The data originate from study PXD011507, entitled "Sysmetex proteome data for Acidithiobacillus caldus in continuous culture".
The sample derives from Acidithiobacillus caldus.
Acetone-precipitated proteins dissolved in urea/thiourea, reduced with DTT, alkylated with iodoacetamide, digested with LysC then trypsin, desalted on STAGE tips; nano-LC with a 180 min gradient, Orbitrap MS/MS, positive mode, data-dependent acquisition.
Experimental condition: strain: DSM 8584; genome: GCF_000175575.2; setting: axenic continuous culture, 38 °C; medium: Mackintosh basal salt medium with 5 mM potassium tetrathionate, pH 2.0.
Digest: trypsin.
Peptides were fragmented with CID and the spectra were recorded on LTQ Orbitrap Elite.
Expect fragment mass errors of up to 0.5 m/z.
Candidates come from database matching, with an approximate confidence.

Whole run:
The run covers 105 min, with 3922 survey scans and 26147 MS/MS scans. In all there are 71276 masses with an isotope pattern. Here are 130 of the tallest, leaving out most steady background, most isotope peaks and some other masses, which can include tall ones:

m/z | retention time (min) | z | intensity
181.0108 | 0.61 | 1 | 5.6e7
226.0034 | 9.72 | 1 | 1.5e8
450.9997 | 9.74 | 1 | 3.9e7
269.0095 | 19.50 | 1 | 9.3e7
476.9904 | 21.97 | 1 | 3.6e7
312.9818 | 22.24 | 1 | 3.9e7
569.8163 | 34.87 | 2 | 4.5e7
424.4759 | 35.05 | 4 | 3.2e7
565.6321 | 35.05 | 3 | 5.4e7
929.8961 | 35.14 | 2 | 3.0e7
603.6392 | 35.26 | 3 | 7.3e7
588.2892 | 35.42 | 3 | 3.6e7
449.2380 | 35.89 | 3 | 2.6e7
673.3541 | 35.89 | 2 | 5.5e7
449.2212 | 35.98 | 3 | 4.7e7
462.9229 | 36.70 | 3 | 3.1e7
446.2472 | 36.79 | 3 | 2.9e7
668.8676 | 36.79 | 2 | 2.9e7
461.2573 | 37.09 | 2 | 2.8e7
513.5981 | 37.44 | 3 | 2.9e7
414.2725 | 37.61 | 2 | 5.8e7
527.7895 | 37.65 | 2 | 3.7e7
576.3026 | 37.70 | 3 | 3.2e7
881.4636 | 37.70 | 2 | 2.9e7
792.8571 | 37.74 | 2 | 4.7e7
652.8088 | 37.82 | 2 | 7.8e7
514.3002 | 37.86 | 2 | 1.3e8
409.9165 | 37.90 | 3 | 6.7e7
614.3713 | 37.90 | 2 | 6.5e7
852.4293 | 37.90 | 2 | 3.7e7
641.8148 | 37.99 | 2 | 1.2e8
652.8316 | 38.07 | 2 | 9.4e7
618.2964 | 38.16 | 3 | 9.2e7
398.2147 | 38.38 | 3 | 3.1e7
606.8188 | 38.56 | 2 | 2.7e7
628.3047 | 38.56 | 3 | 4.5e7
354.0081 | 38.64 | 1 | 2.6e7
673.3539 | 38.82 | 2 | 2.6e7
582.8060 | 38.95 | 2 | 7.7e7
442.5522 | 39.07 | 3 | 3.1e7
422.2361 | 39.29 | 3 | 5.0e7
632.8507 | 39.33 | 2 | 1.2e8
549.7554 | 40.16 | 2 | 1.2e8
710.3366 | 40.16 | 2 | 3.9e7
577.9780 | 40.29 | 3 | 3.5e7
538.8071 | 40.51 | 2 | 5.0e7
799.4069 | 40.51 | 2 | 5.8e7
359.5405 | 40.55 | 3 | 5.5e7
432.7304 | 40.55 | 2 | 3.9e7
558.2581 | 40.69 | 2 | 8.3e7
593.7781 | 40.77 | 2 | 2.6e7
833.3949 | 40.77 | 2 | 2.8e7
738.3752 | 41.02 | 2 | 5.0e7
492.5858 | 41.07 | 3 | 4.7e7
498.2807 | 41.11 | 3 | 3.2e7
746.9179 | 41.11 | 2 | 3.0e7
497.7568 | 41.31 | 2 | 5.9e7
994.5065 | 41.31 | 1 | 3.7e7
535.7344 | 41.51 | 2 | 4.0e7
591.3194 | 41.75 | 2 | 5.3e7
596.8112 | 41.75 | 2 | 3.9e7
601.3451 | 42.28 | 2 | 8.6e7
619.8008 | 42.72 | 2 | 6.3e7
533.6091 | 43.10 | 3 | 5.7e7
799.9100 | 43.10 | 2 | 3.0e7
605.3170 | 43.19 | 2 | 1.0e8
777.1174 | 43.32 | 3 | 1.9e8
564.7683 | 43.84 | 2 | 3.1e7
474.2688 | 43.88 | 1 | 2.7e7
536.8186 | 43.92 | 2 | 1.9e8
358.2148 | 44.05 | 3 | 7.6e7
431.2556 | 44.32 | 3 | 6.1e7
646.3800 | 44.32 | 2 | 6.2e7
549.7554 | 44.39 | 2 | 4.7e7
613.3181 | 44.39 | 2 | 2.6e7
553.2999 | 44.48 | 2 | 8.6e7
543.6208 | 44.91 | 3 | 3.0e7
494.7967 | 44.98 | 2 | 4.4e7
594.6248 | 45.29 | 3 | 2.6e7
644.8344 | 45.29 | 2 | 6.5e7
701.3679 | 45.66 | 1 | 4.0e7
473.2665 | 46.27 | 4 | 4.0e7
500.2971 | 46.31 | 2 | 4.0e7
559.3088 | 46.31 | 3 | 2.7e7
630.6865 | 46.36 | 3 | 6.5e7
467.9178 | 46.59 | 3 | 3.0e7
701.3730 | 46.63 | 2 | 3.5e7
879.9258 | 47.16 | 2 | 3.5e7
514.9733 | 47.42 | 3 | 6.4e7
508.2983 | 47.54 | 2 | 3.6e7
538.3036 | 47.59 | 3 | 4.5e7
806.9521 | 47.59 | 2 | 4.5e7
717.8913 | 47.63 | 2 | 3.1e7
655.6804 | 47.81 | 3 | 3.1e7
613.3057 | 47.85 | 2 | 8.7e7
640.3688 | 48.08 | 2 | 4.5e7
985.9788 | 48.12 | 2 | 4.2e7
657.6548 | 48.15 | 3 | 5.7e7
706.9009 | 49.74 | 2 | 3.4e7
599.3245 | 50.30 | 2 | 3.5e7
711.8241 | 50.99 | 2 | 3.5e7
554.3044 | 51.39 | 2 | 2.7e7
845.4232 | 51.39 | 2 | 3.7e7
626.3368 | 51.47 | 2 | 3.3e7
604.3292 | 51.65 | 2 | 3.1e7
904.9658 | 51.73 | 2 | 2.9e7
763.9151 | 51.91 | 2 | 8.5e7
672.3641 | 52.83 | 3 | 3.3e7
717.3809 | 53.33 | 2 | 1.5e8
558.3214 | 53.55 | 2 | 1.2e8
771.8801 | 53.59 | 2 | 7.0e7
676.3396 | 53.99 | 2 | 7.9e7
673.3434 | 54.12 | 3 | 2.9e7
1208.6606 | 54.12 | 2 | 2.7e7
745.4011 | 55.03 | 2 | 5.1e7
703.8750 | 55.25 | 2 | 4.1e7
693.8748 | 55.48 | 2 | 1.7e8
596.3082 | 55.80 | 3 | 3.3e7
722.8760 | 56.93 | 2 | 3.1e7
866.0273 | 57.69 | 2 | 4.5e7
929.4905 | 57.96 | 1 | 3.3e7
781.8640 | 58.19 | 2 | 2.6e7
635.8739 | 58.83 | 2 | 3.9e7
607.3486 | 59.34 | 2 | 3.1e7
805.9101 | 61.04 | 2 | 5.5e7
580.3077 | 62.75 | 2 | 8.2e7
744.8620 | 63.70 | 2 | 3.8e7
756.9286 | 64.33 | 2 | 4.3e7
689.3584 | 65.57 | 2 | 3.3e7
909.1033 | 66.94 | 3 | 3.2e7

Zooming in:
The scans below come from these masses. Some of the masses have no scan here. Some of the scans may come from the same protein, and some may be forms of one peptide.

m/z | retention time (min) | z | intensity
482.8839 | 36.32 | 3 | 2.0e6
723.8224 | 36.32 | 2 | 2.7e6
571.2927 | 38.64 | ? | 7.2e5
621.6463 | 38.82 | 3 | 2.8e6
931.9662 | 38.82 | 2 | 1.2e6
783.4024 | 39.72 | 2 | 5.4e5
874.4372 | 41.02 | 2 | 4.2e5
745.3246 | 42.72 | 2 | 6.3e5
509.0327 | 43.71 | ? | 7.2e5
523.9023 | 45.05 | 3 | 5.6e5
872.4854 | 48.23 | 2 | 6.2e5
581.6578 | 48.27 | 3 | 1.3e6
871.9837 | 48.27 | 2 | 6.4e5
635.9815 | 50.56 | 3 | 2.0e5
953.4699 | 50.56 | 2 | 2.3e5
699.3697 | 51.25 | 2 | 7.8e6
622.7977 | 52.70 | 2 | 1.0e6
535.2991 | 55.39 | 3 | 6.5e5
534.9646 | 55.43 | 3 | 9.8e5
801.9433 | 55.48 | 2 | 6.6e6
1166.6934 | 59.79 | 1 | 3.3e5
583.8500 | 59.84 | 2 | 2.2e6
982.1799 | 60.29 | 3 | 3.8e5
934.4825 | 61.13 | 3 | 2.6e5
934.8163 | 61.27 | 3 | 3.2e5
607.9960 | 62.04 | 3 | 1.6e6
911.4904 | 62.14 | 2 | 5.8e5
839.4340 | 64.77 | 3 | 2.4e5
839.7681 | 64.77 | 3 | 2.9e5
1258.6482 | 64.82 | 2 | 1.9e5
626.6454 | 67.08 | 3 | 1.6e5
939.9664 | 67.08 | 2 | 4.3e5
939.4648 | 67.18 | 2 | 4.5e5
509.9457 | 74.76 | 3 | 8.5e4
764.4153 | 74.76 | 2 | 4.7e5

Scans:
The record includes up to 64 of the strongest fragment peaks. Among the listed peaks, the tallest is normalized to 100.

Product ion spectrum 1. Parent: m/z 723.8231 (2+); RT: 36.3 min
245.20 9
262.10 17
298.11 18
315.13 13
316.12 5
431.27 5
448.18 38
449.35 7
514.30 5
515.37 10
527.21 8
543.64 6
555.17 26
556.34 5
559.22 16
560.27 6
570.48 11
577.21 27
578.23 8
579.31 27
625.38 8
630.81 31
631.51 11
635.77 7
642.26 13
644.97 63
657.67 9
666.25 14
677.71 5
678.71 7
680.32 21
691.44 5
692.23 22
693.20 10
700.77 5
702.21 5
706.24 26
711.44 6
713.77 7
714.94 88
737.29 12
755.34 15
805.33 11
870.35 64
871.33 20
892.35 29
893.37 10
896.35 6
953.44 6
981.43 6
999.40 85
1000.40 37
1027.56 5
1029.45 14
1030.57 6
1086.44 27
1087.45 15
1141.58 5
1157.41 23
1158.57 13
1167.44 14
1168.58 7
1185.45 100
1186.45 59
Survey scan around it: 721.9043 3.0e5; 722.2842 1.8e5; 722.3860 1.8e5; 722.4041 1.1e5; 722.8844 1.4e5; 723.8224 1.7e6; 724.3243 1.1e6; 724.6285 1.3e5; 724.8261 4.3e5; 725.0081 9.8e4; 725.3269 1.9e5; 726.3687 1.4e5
What each peak is:
* 1185.45 = b11+
* 714.94 = parent-H2O++
* 999.40 = b10+
* 870.35 = b9+
* 644.97 = y11++
* 1186.45 = b11+ M+1
* 448.18 = y3+
* 1000.40 = b10+ M+1
* 892.35 = y7+
* 1086.44 = y9+
* 577.21 = y4+
* 579.31 = y10++
* 555.17 = b6+
* 1157.41 = y10+
* 692.23 = y5+
* 680.32 = y12++
* 871.33 = b9+ M+1
* 262.10 = y2+ or a3+
* 559.22 = y4-H2O+
* 755.34 = b8+
* 1087.45 = y9+ M+1
* 1029.45 = y8+
* 1167.44 = b11-H2O+
* 642.26 = b7+
* 1158.57 = y10+ M+1
* 737.29 = b8-H2O+
* 805.33 = y6+
* 893.37 = y7+ M+1
* 515.37 = y8++
* 693.20 = y5+ M+1
* 578.23 = y4+ M+1
* 527.21 = a6+
* 1168.58 = b11-H2O+ M+1
* 635.77 = y11-H2O++
* 449.35 = y3+ M+1
* 981.43 = b10-H2O+
* 1030.57 = y8+ M+1
* 543.64 = y9++
* 431.27 = y3-NH3+
* 556.34 = b6+ M+1
Peptide: SAMAGHSIDEWKD
Match confidence: 99%
Protein: Chaperone protein HscA homolog (hscA, A0A1E7YJM3)

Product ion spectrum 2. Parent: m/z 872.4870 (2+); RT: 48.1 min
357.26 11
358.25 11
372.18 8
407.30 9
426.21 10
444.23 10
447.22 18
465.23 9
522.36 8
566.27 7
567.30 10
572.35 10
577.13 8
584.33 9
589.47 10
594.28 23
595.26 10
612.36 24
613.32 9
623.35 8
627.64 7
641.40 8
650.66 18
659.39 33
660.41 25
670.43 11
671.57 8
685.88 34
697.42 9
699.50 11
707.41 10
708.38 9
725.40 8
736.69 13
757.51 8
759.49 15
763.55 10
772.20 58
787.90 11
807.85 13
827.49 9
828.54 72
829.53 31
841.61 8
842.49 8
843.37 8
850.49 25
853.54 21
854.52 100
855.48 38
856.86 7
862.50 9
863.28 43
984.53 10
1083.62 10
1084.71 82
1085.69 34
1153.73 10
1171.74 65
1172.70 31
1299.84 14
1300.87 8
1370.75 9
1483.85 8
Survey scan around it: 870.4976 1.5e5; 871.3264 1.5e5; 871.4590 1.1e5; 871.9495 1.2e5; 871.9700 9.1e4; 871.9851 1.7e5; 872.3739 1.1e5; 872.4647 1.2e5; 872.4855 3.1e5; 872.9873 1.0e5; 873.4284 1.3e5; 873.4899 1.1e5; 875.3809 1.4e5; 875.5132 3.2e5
What each peak is:
* 1084.71 = y10+
* 1171.74 = y11+
* 772.20 = y15++
* 863.28 = parent-H2O++
* 1085.69 = y10+ M+1
* 685.88 = b14++
* 659.39 = b7+
* 1172.70 = y11+ M+1
* 660.41 = y6+
* 650.66 = y12++
* 759.49 = y7+
* 1299.84 = y12+
* 736.69 = y14++
* 1153.73 = y11-H2O+
* 1083.62 = b11+
* 444.23 = b5+
* 426.21 = b5-H2O+
* 572.35 = b6+
* 984.53 = b10+
* 1370.75 = b14+
* 827.49 = a9+
* 1483.85 = b15+
* 641.40 = b7-H2O+
* 1300.87 = y12+ M+1
Peptide: TVAGDKSPVEVSAEILK isolated at M+1
Match confidence: 99%
Protein: Chaperone protein HscA homolog (hscA, A0A1E7YJM3)

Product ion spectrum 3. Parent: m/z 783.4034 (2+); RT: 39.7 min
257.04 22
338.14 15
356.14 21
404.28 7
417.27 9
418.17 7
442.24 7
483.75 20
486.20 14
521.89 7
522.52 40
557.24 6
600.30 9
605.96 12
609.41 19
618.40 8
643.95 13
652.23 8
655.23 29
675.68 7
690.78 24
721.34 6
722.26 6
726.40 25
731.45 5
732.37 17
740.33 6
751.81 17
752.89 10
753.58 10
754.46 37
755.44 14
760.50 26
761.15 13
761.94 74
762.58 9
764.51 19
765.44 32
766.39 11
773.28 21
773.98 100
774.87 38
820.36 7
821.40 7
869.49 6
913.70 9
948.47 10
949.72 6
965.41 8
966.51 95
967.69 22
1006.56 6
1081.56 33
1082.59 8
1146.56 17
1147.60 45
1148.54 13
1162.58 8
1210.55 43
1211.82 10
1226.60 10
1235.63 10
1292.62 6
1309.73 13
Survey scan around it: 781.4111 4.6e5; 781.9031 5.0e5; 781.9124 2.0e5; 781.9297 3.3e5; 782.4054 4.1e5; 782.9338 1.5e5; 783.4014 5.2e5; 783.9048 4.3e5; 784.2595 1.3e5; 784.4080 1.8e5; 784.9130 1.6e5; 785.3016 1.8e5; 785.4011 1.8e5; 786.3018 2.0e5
What each peak is:
* 773.98 = parent-H2O++
* 966.51 = y9+
* 1210.55 = y11+
* 1081.56 = y10+
* 655.23 = y12++
* 726.40 = y14++
* 690.78 = y13++
* 257.04 = b3+
* 967.69 = y9+ M+1
* 356.14 = b4+
* 483.75 = y9++
* 732.37 = y7+
* 338.14 = b4-H2O+
* 1309.73 = y12+
* 605.96 = y11++
* 948.47 = y9-H2O+ or b9+
* 600.30 = b6+ or y6-H2O+
* 1082.59 = y10+ M+1
* 1162.58 = b11+
* 618.40 = y6+
* 404.28 = y4+
* 869.49 = y8+
Peptide: [+43.0058]-AAAVEDPHNTIASVK
Match confidence: 85%
Protein: Chaperone protein HscA homolog (hscA, A0A1E7YJM3)

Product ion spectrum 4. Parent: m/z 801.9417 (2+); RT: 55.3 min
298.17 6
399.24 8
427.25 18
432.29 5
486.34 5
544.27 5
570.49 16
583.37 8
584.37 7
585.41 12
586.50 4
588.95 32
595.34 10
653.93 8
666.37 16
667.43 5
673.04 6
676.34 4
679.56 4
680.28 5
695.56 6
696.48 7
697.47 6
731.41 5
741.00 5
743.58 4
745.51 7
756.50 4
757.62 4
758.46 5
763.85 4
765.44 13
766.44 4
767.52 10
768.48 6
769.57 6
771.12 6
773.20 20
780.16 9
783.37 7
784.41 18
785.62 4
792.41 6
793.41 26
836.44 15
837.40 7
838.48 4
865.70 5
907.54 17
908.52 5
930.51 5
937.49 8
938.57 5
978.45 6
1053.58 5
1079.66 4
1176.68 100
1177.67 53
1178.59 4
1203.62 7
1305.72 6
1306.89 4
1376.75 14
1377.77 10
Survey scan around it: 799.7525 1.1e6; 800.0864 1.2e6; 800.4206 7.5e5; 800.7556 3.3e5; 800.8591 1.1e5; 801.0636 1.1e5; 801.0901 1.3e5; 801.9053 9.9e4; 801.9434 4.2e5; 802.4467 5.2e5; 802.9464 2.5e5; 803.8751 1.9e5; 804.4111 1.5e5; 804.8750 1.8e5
What each peak is:
* 1176.68 = y12+
* 1177.67 = y12+ M+1
* 588.95 = y12++
* 427.25 = b4+
* 907.54 = y9+
* 666.37 = y6+
* 836.44 = y8+
* 1376.75 = y14+
* 765.44 = y7+
* 767.52 = b8+
* 595.34 = y5+
* 1377.77 = y14+ M+1
* 937.49 = b10+
* 399.24 = a4+
* 745.51 = y15++
* 837.40 = y8+ M+1
* 696.48 = b7+
* 1305.72 = y13+
* 768.48 = b8+ M+1
* 298.17 = b3+
* 432.29 = y4+
* 908.52 = y9+ M+1
* 667.43 = y6+ M+1
* 938.57 = b10+ M+1
* 766.44 = y7+ M+1
* 1079.66 = y11+
* 838.48 = b9+
* 1306.89 = y13+ M+1
Peptide: LLAEPTAAAVAYGLDK
Match confidence: 99%
Protein: Chaperone protein HscA homolog (hscA, A0A1E7YJM3)

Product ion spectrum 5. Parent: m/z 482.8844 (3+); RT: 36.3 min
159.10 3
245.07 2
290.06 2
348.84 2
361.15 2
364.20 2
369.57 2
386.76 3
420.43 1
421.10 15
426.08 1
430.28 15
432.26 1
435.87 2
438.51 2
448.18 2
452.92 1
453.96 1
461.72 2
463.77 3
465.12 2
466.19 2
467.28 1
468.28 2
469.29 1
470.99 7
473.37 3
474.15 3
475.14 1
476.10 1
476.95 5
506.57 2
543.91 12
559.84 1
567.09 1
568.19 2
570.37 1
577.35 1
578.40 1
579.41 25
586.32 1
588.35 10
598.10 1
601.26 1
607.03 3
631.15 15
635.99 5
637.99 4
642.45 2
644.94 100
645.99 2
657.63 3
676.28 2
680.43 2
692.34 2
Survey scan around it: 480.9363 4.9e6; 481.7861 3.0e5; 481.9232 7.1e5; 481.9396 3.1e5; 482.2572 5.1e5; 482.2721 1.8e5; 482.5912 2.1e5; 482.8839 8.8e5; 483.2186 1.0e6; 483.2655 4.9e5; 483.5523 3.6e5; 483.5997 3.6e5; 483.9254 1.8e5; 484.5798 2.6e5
The same neutral mass as scan 1, at another charge and at about the same time. Recurring here: that scan's y3+, y5+, y9++, y10++, y11++ and y12++.
What each peak is:
* 644.94 = y11++
* 579.41 = y10++
* 430.28 = y3-H2O+ or y11+++
* 543.91 = y9++
* 680.43 = y12++
* 361.15 = b4+
* 245.07 = y2-NH3+
* 448.18 = y3+
* 692.34 = y5+
Peptide: SAMAGHSIDEWKD
Match confidence: 99%
Protein: Chaperone protein HscA homolog (hscA, A0A1E7YJM3)

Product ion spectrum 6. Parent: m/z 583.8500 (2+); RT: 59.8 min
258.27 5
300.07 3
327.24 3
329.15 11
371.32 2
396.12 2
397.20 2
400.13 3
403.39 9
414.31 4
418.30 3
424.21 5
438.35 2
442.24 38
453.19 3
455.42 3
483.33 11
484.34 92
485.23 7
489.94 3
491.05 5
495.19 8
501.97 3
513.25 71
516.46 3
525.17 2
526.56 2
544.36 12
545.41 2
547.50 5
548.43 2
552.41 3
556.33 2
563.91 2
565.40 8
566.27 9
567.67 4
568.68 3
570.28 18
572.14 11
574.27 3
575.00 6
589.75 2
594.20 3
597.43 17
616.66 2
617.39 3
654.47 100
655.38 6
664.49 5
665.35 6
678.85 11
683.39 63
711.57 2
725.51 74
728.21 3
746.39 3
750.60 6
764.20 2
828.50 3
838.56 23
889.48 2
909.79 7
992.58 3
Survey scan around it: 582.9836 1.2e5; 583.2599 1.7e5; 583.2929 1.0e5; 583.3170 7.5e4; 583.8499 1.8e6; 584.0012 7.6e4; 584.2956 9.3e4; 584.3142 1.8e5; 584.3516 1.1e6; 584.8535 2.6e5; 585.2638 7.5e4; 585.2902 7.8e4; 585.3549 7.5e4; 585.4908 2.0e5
What each peak is:
* 654.47 = y6+
* 484.34 = y4+
* 725.51 = y7+
* 513.25 = b6+
* 683.39 = b8+
* 442.24 = b5+
* 838.56 = y8+
* 570.28 = b7+
* 597.43 = y5+
* 329.15 = b4+
* 495.19 = b6-H2O+
* 485.23 = y4+ M+1
* 665.35 = b8-H2O+
* 258.27 = b3+
* 424.21 = b5-H2O+
* 414.31 = a5+
* 992.58 = b11+
Peptide: DAAALAGLPVLR
Match confidence: 99%
Protein: Chaperone protein HscA homolog (hscA, A0A1E7YJM3)

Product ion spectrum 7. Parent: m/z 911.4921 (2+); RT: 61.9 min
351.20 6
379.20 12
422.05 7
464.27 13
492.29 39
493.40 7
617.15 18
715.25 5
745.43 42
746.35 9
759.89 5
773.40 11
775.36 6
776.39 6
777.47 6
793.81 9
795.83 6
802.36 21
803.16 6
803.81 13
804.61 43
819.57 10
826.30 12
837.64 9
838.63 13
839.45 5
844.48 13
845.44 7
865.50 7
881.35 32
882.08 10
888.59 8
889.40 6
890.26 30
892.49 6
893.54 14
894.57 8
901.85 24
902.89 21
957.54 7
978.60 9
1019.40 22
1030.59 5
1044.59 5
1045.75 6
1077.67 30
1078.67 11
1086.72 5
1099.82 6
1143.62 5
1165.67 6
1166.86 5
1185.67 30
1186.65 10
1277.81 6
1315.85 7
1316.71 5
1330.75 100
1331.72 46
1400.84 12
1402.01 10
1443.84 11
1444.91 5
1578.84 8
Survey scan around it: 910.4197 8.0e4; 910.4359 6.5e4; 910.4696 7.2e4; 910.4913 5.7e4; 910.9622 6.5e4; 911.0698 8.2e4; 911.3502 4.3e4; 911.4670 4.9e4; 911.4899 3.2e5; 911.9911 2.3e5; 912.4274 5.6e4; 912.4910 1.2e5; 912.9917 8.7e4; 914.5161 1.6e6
What each peak is:
* 1330.75 = y12+
* 1331.72 = y12+ M+1
* 745.43 = y7+
* 492.29 = b5+
* 1077.67 = b10+
* 844.48 = y8+
* 464.27 = a5+
* 379.20 = b4+
* 1443.84 = y13+
* 1078.67 = b10+ M+1
* 819.57 = y15++
* 978.60 = b9+
* 746.35 = y7+ M+1
* 493.40 = b5+ M+1
* 957.54 = y9+
* 865.50 = b8+
* 845.44 = y8+ M+1
* 351.20 = a4+
* 1086.72 = y10+
* 1444.91 = y13+ M+1
Peptide: LAGHLPFEIVPGEGMVR
Match confidence: 99%
Protein: Chaperone protein HscA homolog (hscA, A0A1E7YJM3)

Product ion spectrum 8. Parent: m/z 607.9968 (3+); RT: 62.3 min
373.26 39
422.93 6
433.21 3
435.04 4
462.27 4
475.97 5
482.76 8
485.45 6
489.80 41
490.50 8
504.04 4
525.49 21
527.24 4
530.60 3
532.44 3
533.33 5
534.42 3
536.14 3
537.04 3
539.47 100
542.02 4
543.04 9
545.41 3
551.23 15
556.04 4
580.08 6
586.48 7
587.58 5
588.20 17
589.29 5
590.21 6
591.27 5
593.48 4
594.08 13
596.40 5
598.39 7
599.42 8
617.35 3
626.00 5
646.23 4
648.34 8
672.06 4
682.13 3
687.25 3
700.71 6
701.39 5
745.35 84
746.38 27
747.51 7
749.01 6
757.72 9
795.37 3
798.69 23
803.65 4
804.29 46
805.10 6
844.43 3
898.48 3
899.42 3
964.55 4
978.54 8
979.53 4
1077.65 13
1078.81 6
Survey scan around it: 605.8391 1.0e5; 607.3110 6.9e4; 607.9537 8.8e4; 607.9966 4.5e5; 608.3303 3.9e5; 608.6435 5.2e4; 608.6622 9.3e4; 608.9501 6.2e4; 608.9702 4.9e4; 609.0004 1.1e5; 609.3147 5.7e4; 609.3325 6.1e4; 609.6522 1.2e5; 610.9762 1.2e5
The same neutral mass as scan 7, at another charge and at about the same time. Recurring here: scan 7's b9+, b10+, y7+ and y8+.
What each peak is:
* 539.47 = b10++
* 745.35 = y7+
* 489.80 = b9++
* 373.26 = y7++
* 746.38 = y7+ M+1
* 588.20 = b11++
* 1077.65 = b10+
* 978.54 = b9+
* 648.34 = y6+
* 1078.81 = b10+ M+1
* 979.53 = b9+ M+1
* 462.27 = y4+
* 617.35 = y11++
* 844.43 = y8+
Peptide: LAGHLPFEIVPGEGMVR
Match confidence: 90%
Protein: Chaperone protein HscA homolog (hscA, A0A1E7YJM3)

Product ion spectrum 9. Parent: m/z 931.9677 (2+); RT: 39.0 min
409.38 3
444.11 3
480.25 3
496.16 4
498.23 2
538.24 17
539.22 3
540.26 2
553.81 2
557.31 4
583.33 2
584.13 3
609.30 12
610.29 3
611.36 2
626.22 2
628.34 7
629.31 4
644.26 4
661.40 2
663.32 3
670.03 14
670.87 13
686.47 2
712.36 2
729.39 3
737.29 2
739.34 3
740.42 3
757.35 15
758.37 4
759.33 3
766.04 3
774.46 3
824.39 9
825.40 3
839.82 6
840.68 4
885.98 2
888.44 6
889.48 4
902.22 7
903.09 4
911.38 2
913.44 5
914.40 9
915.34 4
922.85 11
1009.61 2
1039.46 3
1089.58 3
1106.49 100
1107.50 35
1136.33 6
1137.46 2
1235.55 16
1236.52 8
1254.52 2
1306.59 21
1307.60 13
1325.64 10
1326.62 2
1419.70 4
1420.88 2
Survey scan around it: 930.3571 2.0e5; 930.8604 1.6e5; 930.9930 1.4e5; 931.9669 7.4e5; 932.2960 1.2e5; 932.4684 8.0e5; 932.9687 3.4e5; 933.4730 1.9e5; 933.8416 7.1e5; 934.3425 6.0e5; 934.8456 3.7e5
What each peak is:
* 1106.49 = y10+
* 1107.50 = y10+ M+1
* 1306.59 = y12+
* 538.24 = y4+
* 1235.55 = y11+
* 757.35 = b7+
* 609.30 = y5+
* 922.85 = parent-H2O++
* 1325.64 = b13+
* 824.39 = y7+
* 628.34 = b6+
* 1419.70 = y13+
* 557.31 = b5+
* 758.37 = b7+ M+1
* 629.31 = b6+ M+1
* 740.42 = b7-NH3+
* 1089.58 = y10-NH3+
* 729.39 = a7+
* 1039.46 = b10+
* 444.11 = b4+
* 774.46 = y14++
* 825.40 = y7+ M+1
* 739.34 = b7-H2O+
* 911.38 = b9+
* 1420.88 = y13+ M+1
* 1326.62 = b13+ M+1
* 1254.52 = b12+
* 1009.61 = y9+
* 553.81 = y10++
* 540.26 = b5-NH3+
* 737.29 = y6+
Peptide: ALMQIAEPGQSQAPHER
Match confidence: 99%
Protein: Chaperone protein HscA homolog (hscA, A0A1E7YJM3)

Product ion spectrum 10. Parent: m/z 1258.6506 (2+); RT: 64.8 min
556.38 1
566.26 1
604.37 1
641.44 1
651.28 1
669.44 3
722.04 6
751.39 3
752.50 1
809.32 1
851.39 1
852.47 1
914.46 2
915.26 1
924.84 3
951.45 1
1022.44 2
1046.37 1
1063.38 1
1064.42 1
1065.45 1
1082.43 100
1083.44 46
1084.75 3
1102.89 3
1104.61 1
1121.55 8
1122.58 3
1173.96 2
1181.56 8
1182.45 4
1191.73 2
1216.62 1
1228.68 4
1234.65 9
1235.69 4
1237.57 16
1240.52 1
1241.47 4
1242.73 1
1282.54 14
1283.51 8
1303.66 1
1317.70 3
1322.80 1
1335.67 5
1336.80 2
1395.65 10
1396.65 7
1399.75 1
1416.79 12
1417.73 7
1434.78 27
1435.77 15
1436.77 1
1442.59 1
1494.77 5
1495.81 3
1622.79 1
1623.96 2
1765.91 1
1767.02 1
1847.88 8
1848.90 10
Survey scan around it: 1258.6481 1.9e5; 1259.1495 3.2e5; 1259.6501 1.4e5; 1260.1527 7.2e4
What each peak is:
* 1082.43 = y9+
* 1083.44 = y9+ M+1
* 1434.78 = b16+
* 1435.77 = b16+ M+1
* 1282.54 = y11+
* 1416.79 = b16-H2O+
* 1395.65 = y12+
* 1848.90 = y17+ M+1
* 1234.65 = b14+
* 1847.88 = y17+
* 1121.55 = b13+
* 1181.56 = y10+
* 1283.51 = y11+ M+1
* 1396.65 = y12+ M+1
* 1494.77 = y13+
* 1335.67 = b15+
* 1235.69 = b14+ M+1
* 1182.45 = y10+ M+1
* 1495.81 = y13+ M+1
* 669.44 = b8+
* 1317.70 = b15-H2O+
* 1122.58 = b13+ M+1
* 751.39 = y6+
* 1022.44 = b12+
* 1336.80 = b15+ M+1
* 752.50 = y6+ M+1
* 1767.02 = b19+ M+1
* 1765.91 = b19+
Peptide: AVAALGGEPQGAVITVPAYFDDAQR
Match confidence: 99%
Protein: Chaperone protein HscA homolog (hscA, A0A1E7YJM3)

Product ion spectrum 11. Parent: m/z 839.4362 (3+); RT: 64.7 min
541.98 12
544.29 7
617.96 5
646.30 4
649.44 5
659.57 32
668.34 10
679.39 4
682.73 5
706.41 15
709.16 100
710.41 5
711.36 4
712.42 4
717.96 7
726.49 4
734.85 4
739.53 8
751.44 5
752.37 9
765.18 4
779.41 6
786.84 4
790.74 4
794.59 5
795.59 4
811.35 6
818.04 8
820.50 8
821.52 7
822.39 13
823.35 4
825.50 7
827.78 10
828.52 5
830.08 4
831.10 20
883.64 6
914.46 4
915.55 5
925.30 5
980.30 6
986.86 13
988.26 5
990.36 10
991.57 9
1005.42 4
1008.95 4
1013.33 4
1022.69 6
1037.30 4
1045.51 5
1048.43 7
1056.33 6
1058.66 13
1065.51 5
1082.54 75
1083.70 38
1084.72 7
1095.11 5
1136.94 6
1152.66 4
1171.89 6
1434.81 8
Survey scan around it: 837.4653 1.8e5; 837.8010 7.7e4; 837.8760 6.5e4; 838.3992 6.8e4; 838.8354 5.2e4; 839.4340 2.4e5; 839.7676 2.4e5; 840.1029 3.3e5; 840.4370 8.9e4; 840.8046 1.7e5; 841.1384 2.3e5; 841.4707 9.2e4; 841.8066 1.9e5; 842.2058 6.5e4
The same neutral mass as scan 10, at another charge and at about the same time. The peaks in common include that scan's b12+, b16+, y6+ and y9+.
What each peak is:
* 709.16 = b16-H2O++
* 1082.54 = y9+
* 1083.70 = y9+ M+1
* 659.57 = b15-H2O++
* 541.98 = y9++
* 668.34 = b15++
* 1434.81 = b16+
* 717.96 = b16++
* 1022.69 = b12+
* 617.96 = b14++
* 751.44 = y6+
* 1065.51 = y9-NH3+
* 914.46 = y7+
Peptide: AVAALGGEPQGAVITVPAYFDDAQR
Match confidence: 60%
Protein: Chaperone protein HscA homolog (hscA, A0A1E7YJM3), if the peptide is right

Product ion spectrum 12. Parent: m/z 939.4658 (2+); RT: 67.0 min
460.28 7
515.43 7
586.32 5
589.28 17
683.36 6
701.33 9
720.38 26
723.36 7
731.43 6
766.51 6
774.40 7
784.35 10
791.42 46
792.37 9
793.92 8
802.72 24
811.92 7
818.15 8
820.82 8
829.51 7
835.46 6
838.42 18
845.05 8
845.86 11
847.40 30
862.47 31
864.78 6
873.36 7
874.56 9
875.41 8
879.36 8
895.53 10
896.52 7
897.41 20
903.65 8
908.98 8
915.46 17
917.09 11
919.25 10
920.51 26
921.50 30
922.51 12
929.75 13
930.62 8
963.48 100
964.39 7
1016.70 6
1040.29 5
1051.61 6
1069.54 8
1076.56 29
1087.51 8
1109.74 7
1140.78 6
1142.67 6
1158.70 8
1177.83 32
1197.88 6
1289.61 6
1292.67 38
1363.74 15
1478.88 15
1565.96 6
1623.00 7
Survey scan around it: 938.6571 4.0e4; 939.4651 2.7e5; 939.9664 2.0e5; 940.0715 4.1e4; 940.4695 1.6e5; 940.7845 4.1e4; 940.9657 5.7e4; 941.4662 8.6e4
What each peak is:
* 963.48 = y9+
* 791.42 = y7+
* 1292.67 = y12+
* 1177.83 = y11+
* 862.47 = y8+
* 847.40 = y17++
* 1076.56 = y10+
* 720.38 = y6+
* 897.41 = b10-H2O+
* 838.42 = y17-H2O++
* 915.46 = b10+
* 589.28 = y5+
* 1363.74 = y13+
* 1478.88 = y14+
* 784.35 = b9-H2O+
* 701.33 = b8+
* 792.37 = y7+ M+1
* 1087.51 = b12+
* 1158.70 = b13+
* 1069.54 = b12-H2O+
* 811.92 = y16++
* 515.43 = b6+
* 964.39 = y9+ M+1
* 460.28 = y4+
* 1016.70 = b11+
* 1289.61 = b14+
* 683.36 = b8-H2O+
* 586.32 = b7+
Peptide: ALAGSDADTITAAMEALEK
Match confidence: 99%
Protein: Chaperone protein HscA homolog (hscA, A0A1E7YJM3)

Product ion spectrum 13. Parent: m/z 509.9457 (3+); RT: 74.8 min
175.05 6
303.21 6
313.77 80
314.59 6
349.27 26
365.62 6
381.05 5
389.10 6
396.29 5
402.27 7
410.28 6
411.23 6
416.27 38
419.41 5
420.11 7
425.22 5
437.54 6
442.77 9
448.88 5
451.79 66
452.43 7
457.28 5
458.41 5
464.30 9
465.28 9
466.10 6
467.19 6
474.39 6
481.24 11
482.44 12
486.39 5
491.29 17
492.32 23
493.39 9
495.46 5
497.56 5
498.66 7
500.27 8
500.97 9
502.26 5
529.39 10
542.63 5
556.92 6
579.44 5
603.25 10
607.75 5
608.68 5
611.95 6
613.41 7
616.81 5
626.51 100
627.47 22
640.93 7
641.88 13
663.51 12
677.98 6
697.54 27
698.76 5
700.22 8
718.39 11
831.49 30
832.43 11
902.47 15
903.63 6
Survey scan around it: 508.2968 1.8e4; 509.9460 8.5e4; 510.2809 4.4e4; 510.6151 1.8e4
What each peak is:
* 626.51 = y5+
* 313.77 = y5++
* 451.79 = b8++
* 416.27 = y3+ or b7++
* 831.49 = b7+
* 697.54 = y6+
* 349.27 = y6++
* 627.47 = y5+ M+1
* 491.29 = b9-H2O++
* 902.47 = b8+
* 663.51 = y11++
* 832.43 = b7+ M+1
* 718.39 = b6+
* 529.39 = y4+
* 442.77 = b8-H2O++
* 613.41 = b11++
* 903.63 = b8+ M+1
* 303.21 = y2+
* 556.92 = b10++
Peptide: SDLESWIAPILQR
Match confidence: 99%
Protein: Chaperone protein HscA homolog (hscA, A0A1E7YJM3)

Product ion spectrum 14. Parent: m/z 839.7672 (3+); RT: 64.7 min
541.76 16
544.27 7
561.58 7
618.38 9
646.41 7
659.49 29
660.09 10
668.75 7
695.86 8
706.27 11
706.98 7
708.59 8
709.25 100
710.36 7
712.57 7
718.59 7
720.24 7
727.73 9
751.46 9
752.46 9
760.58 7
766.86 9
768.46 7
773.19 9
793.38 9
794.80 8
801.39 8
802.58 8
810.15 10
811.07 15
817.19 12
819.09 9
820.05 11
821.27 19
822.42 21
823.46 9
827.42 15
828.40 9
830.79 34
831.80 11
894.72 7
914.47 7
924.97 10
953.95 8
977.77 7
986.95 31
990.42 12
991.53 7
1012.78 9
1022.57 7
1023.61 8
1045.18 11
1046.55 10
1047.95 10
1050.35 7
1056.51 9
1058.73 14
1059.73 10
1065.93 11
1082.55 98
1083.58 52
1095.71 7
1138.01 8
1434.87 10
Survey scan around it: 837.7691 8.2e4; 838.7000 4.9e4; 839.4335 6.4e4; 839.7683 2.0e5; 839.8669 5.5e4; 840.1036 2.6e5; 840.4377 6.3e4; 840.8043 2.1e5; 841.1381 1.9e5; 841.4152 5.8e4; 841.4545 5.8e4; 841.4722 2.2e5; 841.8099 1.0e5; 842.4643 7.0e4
What each peak is:
* 709.25 = b16-H2O++
* 1082.55 = y9+
* 1083.58 = y9+ M+1
* 659.49 = b15-H2O++
* 541.76 = y9++
* 924.97 = y17++
* 1434.87 = b16+
* 751.46 = y6+
* 1138.01 = y22++
* 561.58 = b13++
* 914.47 = y7+
* 1022.57 = b12+
Peptide: AVAALGGEPQGAVITVPAYFDDAQR isolated at M+1
Match confidence: 55%
Alternative assignments: AVAALGGEPQ[+0.9840]GAVITVPAYFDDAQR (25%)
The 1 Da shift has two readings: isotope or deamidation.
Protein: Chaperone protein HscA homolog (hscA, A0A1E7YJM3), if the peptide is right

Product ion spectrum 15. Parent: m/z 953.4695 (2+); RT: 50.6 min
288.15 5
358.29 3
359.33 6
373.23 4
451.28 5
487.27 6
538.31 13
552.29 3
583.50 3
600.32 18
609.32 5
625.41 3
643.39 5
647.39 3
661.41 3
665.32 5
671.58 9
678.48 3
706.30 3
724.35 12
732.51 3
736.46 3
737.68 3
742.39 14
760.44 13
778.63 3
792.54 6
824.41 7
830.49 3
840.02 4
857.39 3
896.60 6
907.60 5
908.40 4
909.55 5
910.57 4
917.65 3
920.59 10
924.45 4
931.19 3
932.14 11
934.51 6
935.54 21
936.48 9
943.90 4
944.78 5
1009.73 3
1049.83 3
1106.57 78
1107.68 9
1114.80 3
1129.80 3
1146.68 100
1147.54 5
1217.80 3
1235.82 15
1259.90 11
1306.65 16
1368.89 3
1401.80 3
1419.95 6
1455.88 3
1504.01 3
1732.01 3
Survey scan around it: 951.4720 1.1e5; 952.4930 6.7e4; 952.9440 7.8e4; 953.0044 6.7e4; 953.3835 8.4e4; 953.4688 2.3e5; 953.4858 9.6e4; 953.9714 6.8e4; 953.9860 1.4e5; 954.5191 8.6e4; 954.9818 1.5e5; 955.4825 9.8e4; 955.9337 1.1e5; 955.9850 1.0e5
Compared with scan 9, the neutral mass is about 43.00 Da heavier. Shared peaks include scan 9's y4+, y5+, y7+, y10+ and y12+. Moved by the same mass: that scan's b4+ to 487.27, b5+ to 600.32, b6+ to 671.58.
What each peak is:
* 1106.57 = y10+
* 935.54 = y8-NH3+
* 600.32 = b5+
* 1306.65 = y12+
* 538.31 = y4+
* 671.58 = b6+
* 1107.68 = y10+ M+1
* 824.41 = y7+
* 896.60 = y16++
* 487.27 = b4+
* 934.51 = y8-H2O+
* 359.33 = b3+
* 609.32 = y5+
* 643.39 = a6+
* 840.02 = y15++
* 1401.80 = y13-H2O+
Peptide: [+43.0058]-ALMQIAEPGQSQAPHER
Match confidence: 90%
Protein: Chaperone protein HscA homolog (hscA, A0A1E7YJM3)

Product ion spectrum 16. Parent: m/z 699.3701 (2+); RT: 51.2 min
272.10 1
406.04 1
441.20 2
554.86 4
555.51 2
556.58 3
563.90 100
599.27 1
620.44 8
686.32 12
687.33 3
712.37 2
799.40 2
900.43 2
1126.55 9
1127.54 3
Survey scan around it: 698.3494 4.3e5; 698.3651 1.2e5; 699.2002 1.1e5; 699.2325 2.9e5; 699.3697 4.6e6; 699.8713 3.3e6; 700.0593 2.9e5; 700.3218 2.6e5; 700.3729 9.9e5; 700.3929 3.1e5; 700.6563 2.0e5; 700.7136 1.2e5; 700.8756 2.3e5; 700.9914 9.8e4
What each peak is:
* 563.90 = y10++
* 686.32 = y6+
* 1126.55 = y10+
* 620.44 = y11++
* 554.86 = y10-H2O++
* 1127.54 = y10+ M+1
* 687.33 = y6+ M+1
* 900.43 = y8+
* 712.37 = b7+
* 799.40 = y7+
* 599.27 = b6+
* 272.10 = b3+
Peptide: SAIPETIPDLEGR
Match confidence: 90%
Protein: Chaperone protein HscA homolog (hscA, A0A1E7YJM3)

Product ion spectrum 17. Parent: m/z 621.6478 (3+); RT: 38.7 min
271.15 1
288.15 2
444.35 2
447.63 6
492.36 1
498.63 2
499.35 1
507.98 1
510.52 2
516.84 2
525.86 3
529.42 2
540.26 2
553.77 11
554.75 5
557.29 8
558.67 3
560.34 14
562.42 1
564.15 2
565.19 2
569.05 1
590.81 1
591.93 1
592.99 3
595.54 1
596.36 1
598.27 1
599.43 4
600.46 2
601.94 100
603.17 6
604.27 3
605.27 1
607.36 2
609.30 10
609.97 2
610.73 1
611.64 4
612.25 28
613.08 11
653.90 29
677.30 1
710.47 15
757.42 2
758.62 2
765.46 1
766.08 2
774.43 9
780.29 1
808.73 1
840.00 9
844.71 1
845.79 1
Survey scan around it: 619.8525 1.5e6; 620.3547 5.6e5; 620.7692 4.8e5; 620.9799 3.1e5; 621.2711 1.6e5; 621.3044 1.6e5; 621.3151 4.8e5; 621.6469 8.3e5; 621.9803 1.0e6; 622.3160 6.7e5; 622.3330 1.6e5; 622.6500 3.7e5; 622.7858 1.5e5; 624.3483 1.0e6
The same neutral mass as scan 9, in a different charge state and at about the same time. Shared peaks include scan 9's b5+, y5+, y10++ and y14++.
What each peak is:
* 653.90 = y12++
* 710.47 = y13++
* 560.34 = y15+++
* 553.77 = y10++
* 609.30 = y5+
* 774.43 = y14++
* 840.00 = y15++
* 557.29 = b5+
* 288.15 = a3+
* 516.84 = y14+++
* 540.26 = b5-NH3+
Peptide: ALMQIAEPGQSQAPHER
Match confidence: 99%
Protein: Chaperone protein HscA homolog (hscA, A0A1E7YJM3)

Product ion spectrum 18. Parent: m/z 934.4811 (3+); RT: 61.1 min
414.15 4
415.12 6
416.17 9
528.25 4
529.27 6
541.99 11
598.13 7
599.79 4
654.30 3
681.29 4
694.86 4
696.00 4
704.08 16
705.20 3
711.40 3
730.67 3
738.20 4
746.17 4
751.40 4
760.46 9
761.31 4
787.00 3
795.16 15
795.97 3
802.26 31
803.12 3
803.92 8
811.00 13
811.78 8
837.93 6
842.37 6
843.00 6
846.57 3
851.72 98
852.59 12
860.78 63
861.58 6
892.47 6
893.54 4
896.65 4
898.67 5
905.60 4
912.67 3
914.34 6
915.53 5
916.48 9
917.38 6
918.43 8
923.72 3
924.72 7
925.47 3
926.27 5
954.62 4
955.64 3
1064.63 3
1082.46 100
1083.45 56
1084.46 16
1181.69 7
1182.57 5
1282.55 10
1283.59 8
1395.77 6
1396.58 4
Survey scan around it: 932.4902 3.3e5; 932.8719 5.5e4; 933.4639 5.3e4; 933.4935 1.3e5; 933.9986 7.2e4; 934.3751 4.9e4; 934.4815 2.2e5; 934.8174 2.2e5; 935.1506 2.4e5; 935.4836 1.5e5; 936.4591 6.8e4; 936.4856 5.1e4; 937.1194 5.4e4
Against scan 10, this peptide measures about 285.13 Da heavier. Recurring here: that scan's y9+, y10+, y11+ and y12+. Shifted by that mass: that scan's b8+ to 954.62 (b10+ here).
What each peak is:
* 1082.46 = y9+
* 851.72 = b18-H2O++
* 860.78 = b18++
* 1083.45 = y9+ M+1
* 802.26 = b17-H2O++ or b17-NH3++
* 704.08 = b15++
* 811.00 = b17++
* 541.99 = y9++
* 1282.55 = y11+
* 760.46 = b16++
* 1283.59 = y11+ M+1
* 1181.69 = y10+
* 924.72 = y17++
* 1395.77 = y12+
* 914.34 = y7+
* 1182.57 = y10+ M+1
* 954.62 = b10+
* 1396.58 = y12+ M+1
* 654.30 = b14++
* 711.40 = b7+
* 955.64 = b10+ M+1
Peptide: ERAVAALGGEPQGAVITVPAYFDDAQR
Match confidence: 90%
Protein: Chaperone protein HscA homolog (hscA, A0A1E7YJM3)

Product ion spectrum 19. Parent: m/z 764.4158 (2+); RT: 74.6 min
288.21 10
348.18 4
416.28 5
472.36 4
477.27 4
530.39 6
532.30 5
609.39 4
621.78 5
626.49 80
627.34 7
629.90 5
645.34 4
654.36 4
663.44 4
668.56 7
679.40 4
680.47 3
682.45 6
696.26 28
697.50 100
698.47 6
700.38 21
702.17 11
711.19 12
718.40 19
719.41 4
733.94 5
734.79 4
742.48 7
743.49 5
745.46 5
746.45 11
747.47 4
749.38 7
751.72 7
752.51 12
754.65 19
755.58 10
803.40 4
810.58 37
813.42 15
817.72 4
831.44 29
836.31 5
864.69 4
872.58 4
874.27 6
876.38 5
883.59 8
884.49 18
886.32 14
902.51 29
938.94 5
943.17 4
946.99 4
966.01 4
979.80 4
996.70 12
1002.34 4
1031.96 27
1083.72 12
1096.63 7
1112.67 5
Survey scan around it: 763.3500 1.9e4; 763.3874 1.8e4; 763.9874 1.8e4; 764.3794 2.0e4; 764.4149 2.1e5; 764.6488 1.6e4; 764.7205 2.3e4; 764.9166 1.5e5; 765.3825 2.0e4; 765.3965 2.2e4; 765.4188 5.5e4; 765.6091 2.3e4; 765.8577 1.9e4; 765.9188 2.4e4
The same neutral mass as scan 13, at another charge and at about the same time. Shared peaks include that scan's b6+, b7+, b8+, y5+, y6+ and y11++.
What each peak is:
* 697.50 = y6+
* 626.49 = y5+
* 810.58 = y7+
* 902.51 = b8+
* 831.44 = b7+
* 700.38 = b6-H2O+
* 718.40 = b6+
* 884.49 = b8-H2O+
* 813.42 = b7-H2O+
* 1083.72 = y9+
* 996.70 = y8+
* 288.21 = a3+
* 627.34 = y5+ M+1
* 698.47 = y6+ M+1
* 532.30 = b5+
* 1112.67 = b10+
* 416.28 = y3+
* 719.41 = b6+ M+1
* 609.39 = y5-NH3+
* 663.44 = y11++
Peptide: SDLESWIAPILQR
Match confidence: 99%
Protein: Chaperone protein HscA homolog (hscA, A0A1E7YJM3)

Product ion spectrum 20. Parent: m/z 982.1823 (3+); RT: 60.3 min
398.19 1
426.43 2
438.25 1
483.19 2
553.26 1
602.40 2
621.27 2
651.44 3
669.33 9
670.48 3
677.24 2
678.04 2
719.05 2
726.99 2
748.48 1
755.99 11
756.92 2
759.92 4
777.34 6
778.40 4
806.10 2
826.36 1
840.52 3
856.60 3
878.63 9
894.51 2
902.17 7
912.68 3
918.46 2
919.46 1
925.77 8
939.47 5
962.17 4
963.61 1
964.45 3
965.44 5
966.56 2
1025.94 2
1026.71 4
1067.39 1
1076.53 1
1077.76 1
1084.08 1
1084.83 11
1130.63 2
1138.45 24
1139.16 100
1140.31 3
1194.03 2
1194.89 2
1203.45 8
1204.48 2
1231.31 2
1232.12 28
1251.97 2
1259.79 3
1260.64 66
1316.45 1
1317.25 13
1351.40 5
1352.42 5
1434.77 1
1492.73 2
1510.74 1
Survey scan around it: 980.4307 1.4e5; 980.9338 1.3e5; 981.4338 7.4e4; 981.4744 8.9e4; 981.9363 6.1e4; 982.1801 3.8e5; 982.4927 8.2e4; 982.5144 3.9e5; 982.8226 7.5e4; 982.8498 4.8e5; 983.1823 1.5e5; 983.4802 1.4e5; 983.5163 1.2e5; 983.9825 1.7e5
What each peak is:
* 1138.45 = y21++
* 755.99 = y13++
* 669.33 = b8+
* 1203.45 = y22++
* 925.77 = y27+++
* 962.17 = y17++
* 912.68 = y16++
* 651.44 = b8-H2O+
* 670.48 = b8+ M+1
* 840.52 = y24+++
* 483.19 = b6+
* 426.43 = b5+
Peptide: AVAALGGEPQGAVITVPAYFDDAQRQATK
Match confidence: 90%
Protein: Chaperone protein HscA homolog (hscA, A0A1E7YJM3)

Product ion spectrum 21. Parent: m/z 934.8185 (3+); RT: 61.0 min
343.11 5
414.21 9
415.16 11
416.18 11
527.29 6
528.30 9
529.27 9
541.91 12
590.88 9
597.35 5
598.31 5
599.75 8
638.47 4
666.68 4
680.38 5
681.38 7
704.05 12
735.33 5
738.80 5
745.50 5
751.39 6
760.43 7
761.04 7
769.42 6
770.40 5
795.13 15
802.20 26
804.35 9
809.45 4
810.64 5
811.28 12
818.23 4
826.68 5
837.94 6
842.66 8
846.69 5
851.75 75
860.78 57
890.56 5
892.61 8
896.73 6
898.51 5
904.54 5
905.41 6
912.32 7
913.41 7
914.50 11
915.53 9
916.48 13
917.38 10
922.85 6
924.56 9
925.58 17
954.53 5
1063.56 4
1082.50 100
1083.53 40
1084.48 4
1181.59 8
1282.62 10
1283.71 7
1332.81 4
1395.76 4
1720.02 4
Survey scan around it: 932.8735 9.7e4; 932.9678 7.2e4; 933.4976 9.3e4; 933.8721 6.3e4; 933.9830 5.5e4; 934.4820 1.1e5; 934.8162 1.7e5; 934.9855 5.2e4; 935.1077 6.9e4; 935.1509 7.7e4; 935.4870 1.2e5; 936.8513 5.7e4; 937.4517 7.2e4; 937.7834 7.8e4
What each peak is:
* 1082.50 = y9+
* 851.75 = b18-H2O++
* 860.78 = b18++
* 1083.53 = y9+ M+1
* 802.20 = b17-H2O++
* 811.28 = b17++
* 704.05 = b15++
* 541.91 = y9++
* 914.50 = y7+
* 1282.62 = y11+
* 924.56 = y17++
* 1181.59 = y10+
* 760.43 = b16++
* 1283.71 = y11+ M+1
* 527.29 = b5+
* 954.53 = b10+
* 1395.76 = y12+
* 1720.02 = b18+
Peptide: ERAVAALGGEPQGAVITVPAYFDDAQR isolated at M+1
Match confidence: 90%
Protein: Chaperone protein HscA homolog (hscA, A0A1E7YJM3)

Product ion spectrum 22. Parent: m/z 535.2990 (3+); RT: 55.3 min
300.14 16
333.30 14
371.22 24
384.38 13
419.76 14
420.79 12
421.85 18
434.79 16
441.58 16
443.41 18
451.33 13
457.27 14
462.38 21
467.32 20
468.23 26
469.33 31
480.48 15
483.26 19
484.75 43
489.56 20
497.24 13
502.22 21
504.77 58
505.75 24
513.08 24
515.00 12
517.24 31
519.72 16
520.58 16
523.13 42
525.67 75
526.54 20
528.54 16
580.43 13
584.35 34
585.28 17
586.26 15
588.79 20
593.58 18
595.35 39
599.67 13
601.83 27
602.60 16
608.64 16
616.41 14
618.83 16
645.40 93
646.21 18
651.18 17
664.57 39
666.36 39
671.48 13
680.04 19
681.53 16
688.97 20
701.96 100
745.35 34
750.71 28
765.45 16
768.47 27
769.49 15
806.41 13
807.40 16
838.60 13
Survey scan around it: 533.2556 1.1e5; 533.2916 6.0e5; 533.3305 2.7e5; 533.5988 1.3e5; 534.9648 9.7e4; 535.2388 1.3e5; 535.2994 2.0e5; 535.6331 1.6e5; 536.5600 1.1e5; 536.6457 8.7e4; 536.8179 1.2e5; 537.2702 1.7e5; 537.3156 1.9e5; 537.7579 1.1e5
What each peak is:
* 504.77 = b11++
* 595.35 = y5+
* 666.36 = y6+
* 745.35 = y15++
* 469.33 = b10++
* 588.79 = y12++
* 688.97 = y14++
* 765.45 = y7+
* 419.76 = b9++
* 838.60 = b9+
* 384.38 = b8++
* 671.48 = b14++
Peptide: LLAEPTAAAVAYGLDK isolated at M+1
Match confidence: 90%
Protein: Chaperone protein HscA homolog (hscA, A0A1E7YJM3)

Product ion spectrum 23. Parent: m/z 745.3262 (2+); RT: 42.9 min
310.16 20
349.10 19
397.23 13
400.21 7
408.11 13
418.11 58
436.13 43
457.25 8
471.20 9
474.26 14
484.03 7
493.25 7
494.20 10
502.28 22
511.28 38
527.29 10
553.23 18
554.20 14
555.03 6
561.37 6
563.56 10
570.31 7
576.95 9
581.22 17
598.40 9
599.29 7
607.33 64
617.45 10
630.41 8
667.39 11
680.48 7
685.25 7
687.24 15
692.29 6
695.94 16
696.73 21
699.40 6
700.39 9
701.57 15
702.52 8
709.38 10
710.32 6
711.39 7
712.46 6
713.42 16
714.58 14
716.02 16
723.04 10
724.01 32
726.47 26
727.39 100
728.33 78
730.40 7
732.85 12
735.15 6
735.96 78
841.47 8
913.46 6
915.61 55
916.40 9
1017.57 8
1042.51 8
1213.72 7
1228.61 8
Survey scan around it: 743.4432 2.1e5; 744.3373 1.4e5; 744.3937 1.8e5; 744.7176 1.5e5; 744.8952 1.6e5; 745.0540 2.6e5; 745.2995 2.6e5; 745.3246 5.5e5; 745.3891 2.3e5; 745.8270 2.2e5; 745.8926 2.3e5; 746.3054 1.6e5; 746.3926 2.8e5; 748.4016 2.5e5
What each peak is: none
Peptide: no reliable match

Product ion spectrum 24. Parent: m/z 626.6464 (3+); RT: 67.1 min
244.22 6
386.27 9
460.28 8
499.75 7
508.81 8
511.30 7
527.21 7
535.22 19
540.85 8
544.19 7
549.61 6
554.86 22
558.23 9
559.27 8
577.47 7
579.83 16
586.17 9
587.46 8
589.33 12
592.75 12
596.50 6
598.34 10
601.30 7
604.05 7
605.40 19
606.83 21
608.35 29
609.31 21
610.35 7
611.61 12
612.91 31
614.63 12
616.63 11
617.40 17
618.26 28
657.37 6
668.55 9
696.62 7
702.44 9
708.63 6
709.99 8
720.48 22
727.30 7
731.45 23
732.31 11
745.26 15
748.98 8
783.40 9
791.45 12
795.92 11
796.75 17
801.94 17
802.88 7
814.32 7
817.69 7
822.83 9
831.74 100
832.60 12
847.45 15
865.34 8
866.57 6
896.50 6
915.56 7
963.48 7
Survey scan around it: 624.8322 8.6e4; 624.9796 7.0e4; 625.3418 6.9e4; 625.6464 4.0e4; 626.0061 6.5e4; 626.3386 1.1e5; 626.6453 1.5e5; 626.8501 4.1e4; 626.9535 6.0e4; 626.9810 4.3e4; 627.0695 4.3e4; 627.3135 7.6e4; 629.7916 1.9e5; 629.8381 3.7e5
The same neutral mass as scan 12, at another charge and at about the same time. Shared peaks include scan 12's b7+, b10+, y4+, y5+, y6+, y7+, y9+ and y17++.
What each peak is:
* 720.48 = y6+
* 801.94 = b17++
* 579.83 = b13++
* 847.45 = y17++
* 745.26 = b16++
* 791.45 = y7+
* 589.33 = y5+
* 783.40 = y15++
* 702.44 = y6-H2O+
* 586.17 = b7+
* 709.99 = b15++
* 508.81 = b11++
* 460.28 = y4+
* 915.56 = b10+
* 963.48 = y9+
Peptide: ALAGSDADTITAAMEALEK
Match confidence: 99%
Protein: Chaperone protein HscA homolog (hscA, A0A1E7YJM3)

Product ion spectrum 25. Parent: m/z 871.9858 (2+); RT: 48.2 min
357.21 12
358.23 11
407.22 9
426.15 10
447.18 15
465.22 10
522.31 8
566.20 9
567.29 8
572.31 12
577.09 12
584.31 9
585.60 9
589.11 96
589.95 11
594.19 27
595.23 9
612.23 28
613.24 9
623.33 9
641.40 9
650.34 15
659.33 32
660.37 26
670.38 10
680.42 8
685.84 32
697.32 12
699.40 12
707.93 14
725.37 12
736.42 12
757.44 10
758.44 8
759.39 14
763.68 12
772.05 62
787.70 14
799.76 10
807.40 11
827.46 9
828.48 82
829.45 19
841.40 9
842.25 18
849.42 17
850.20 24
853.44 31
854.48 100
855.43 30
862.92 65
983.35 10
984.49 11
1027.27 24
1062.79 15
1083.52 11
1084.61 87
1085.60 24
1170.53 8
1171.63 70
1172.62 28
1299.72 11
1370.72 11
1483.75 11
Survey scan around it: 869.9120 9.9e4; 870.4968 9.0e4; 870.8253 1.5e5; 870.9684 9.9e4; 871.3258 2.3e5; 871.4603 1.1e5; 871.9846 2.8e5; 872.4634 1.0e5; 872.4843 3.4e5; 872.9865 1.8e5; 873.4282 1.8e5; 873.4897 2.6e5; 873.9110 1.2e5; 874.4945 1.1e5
What each peak is:
* 1084.61 = y10+
* 1171.63 = y11+
* 862.92 = parent-H2O++
* 772.05 = y15++
* 659.33 = b7+
* 685.84 = b14++
* 1172.62 = y11+ M+1
* 660.37 = y6+
* 1085.60 = y10+ M+1
* 650.34 = y12++
* 707.93 = y13++
* 759.39 = y7+
* 736.42 = y14++
* 572.31 = b6+
* 984.49 = b10+
* 1299.72 = y12+
* 1483.75 = b15+
* 1083.52 = b11+
* 1370.72 = b14+
* 426.15 = b5-H2O+
* 827.46 = a9+
* 641.40 = b7-H2O+ or y12-H2O++
* 1170.53 = b12+
Peptide: TVAGDKSPVEVSAEILK
Match confidence: 99%
Protein: Chaperone protein HscA homolog (hscA, A0A1E7YJM3)

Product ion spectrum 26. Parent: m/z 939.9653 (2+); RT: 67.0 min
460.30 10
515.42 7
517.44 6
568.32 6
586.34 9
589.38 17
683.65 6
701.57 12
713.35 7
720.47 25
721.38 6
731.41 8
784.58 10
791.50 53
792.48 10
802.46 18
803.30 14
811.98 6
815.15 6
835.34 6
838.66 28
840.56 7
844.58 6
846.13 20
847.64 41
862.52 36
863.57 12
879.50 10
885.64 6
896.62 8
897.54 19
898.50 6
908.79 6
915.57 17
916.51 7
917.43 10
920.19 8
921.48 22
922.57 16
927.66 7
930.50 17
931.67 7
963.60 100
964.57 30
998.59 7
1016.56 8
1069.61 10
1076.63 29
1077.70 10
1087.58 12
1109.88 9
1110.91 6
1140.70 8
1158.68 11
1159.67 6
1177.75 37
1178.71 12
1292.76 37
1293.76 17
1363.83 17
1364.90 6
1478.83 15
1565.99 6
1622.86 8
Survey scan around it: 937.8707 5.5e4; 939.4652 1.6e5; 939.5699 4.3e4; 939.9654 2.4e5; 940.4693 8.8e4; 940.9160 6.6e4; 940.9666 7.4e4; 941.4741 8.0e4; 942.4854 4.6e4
What each peak is:
* 963.60 = y9+
* 791.50 = y7+
* 847.64 = y17++
* 1292.76 = y12+
* 1177.75 = y11+
* 862.52 = y8+
* 964.57 = y9+ M+1
* 1076.63 = y10+
* 838.66 = y17-H2O++
* 720.47 = y6+
* 897.54 = b10-H2O+
* 802.46 = b9+
* 1363.83 = y13+
* 915.57 = b10+
* 589.38 = y5+
* 930.50 = parent-H2O++
* 1293.76 = y12+ M+1
* 1478.83 = y14+
* 701.57 = b8+
* 1178.71 = y11+ M+1
* 1087.58 = b12+
* 863.57 = y8+ M+1
* 1158.68 = b13+
* 460.30 = y4+
* 792.48 = y7+ M+1
* 1077.70 = y10+ M+1
* 1069.61 = b12-H2O+
* 586.34 = b7+
* 1016.56 = b11+
* 1140.70 = b13-H2O+
* 1622.86 = y16+
* 998.59 = b11-H2O+
* 916.51 = b10+ M+1
* 515.42 = b6+
* 811.98 = y16++
* 1565.99 = y15+
* 844.58 = y8-H2O+
* 721.38 = y6+ M+1
* 898.50 = b10-H2O+ M+1
* 568.32 = b7-H2O+
* 1364.90 = y13+ M+1
Peptide: ALAGSDADTITAAMEALEK isolated at M+1
Match confidence: 99%
Protein: Chaperone protein HscA homolog (hscA, A0A1E7YJM3)

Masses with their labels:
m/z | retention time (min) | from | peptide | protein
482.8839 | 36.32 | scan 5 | SAMAGHSIDEWKD | hscA
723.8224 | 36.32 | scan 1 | SAMAGHSIDEWKD | hscA
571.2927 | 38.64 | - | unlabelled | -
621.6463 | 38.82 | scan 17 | ALMQIAEPGQSQAPHER | hscA
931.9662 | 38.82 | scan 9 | ALMQIAEPGQSQAPHER | hscA
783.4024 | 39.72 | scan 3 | [+43.0058]-AAAVEDPHNTIASVK | hscA
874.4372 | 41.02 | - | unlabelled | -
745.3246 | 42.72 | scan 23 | unlabelled | -
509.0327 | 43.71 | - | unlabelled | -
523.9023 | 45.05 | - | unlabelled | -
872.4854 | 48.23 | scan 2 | TVAGDKSPVEVSAEILK isolated at M+1 | hscA
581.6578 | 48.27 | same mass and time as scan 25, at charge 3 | TVAGDKSPVEVSAEILK | hscA
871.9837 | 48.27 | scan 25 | TVAGDKSPVEVSAEILK | hscA
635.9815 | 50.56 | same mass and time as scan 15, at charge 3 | [+43.0058]-ALMQIAEPGQSQAPHER | hscA
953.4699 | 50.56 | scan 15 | [+43.0058]-ALMQIAEPGQSQAPHER | hscA
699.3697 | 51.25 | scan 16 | SAIPETIPDLEGR | hscA
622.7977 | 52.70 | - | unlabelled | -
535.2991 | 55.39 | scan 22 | LLAEPTAAAVAYGLDK isolated at M+1 | hscA
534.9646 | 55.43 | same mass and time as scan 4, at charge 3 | LLAEPTAAAVAYGLDK | hscA
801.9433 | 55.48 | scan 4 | LLAEPTAAAVAYGLDK | hscA
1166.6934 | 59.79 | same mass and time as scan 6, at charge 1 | DAAALAGLPVLR | hscA
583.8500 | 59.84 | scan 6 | DAAALAGLPVLR | hscA
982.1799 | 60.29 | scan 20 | AVAALGGEPQGAVITVPAYFDDAQRQATK | hscA
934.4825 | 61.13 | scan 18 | ERAVAALGGEPQGAVITVPAYFDDAQR | hscA
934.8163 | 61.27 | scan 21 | ERAVAALGGEPQGAVITVPAYFDDAQR isolated at M+1 | hscA
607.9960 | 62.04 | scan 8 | LAGHLPFEIVPGEGMVR | hscA
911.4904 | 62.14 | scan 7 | LAGHLPFEIVPGEGMVR | hscA
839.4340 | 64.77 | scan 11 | AVAALGGEPQGAVITVPAYFDDAQR (uncertain) | hscA, if the peptide is right
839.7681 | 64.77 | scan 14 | AVAALGGEPQGAVITVPAYFDDAQR isolated at M+1 (uncertain) | hscA, if the peptide is right
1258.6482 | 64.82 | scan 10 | AVAALGGEPQGAVITVPAYFDDAQR | hscA
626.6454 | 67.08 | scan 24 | ALAGSDADTITAAMEALEK | hscA
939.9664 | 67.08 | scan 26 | ALAGSDADTITAAMEALEK isolated at M+1 | hscA
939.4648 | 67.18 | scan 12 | ALAGSDADTITAAMEALEK | hscA
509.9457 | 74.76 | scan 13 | SDLESWIAPILQR | hscA
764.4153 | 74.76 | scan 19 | SDLESWIAPILQR | hscA

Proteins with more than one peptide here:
- Scans 1, 2, 3, 4, 5, 6, 7, 8, 9, 10, 12, 13, 15, 16, 17, 18, 19, 20, 21, 22, 24, 25 and 26: 13 peptides of Chaperone protein HscA homolog (hscA, A0A1E7YJM3). These scans cover residues 2-18, 38-50, 73-87, 100-116, 119-135, 139-197, 302-314, 575-593 and 609-621 of its 621 residues. Scans 11 and 14 may belong here too.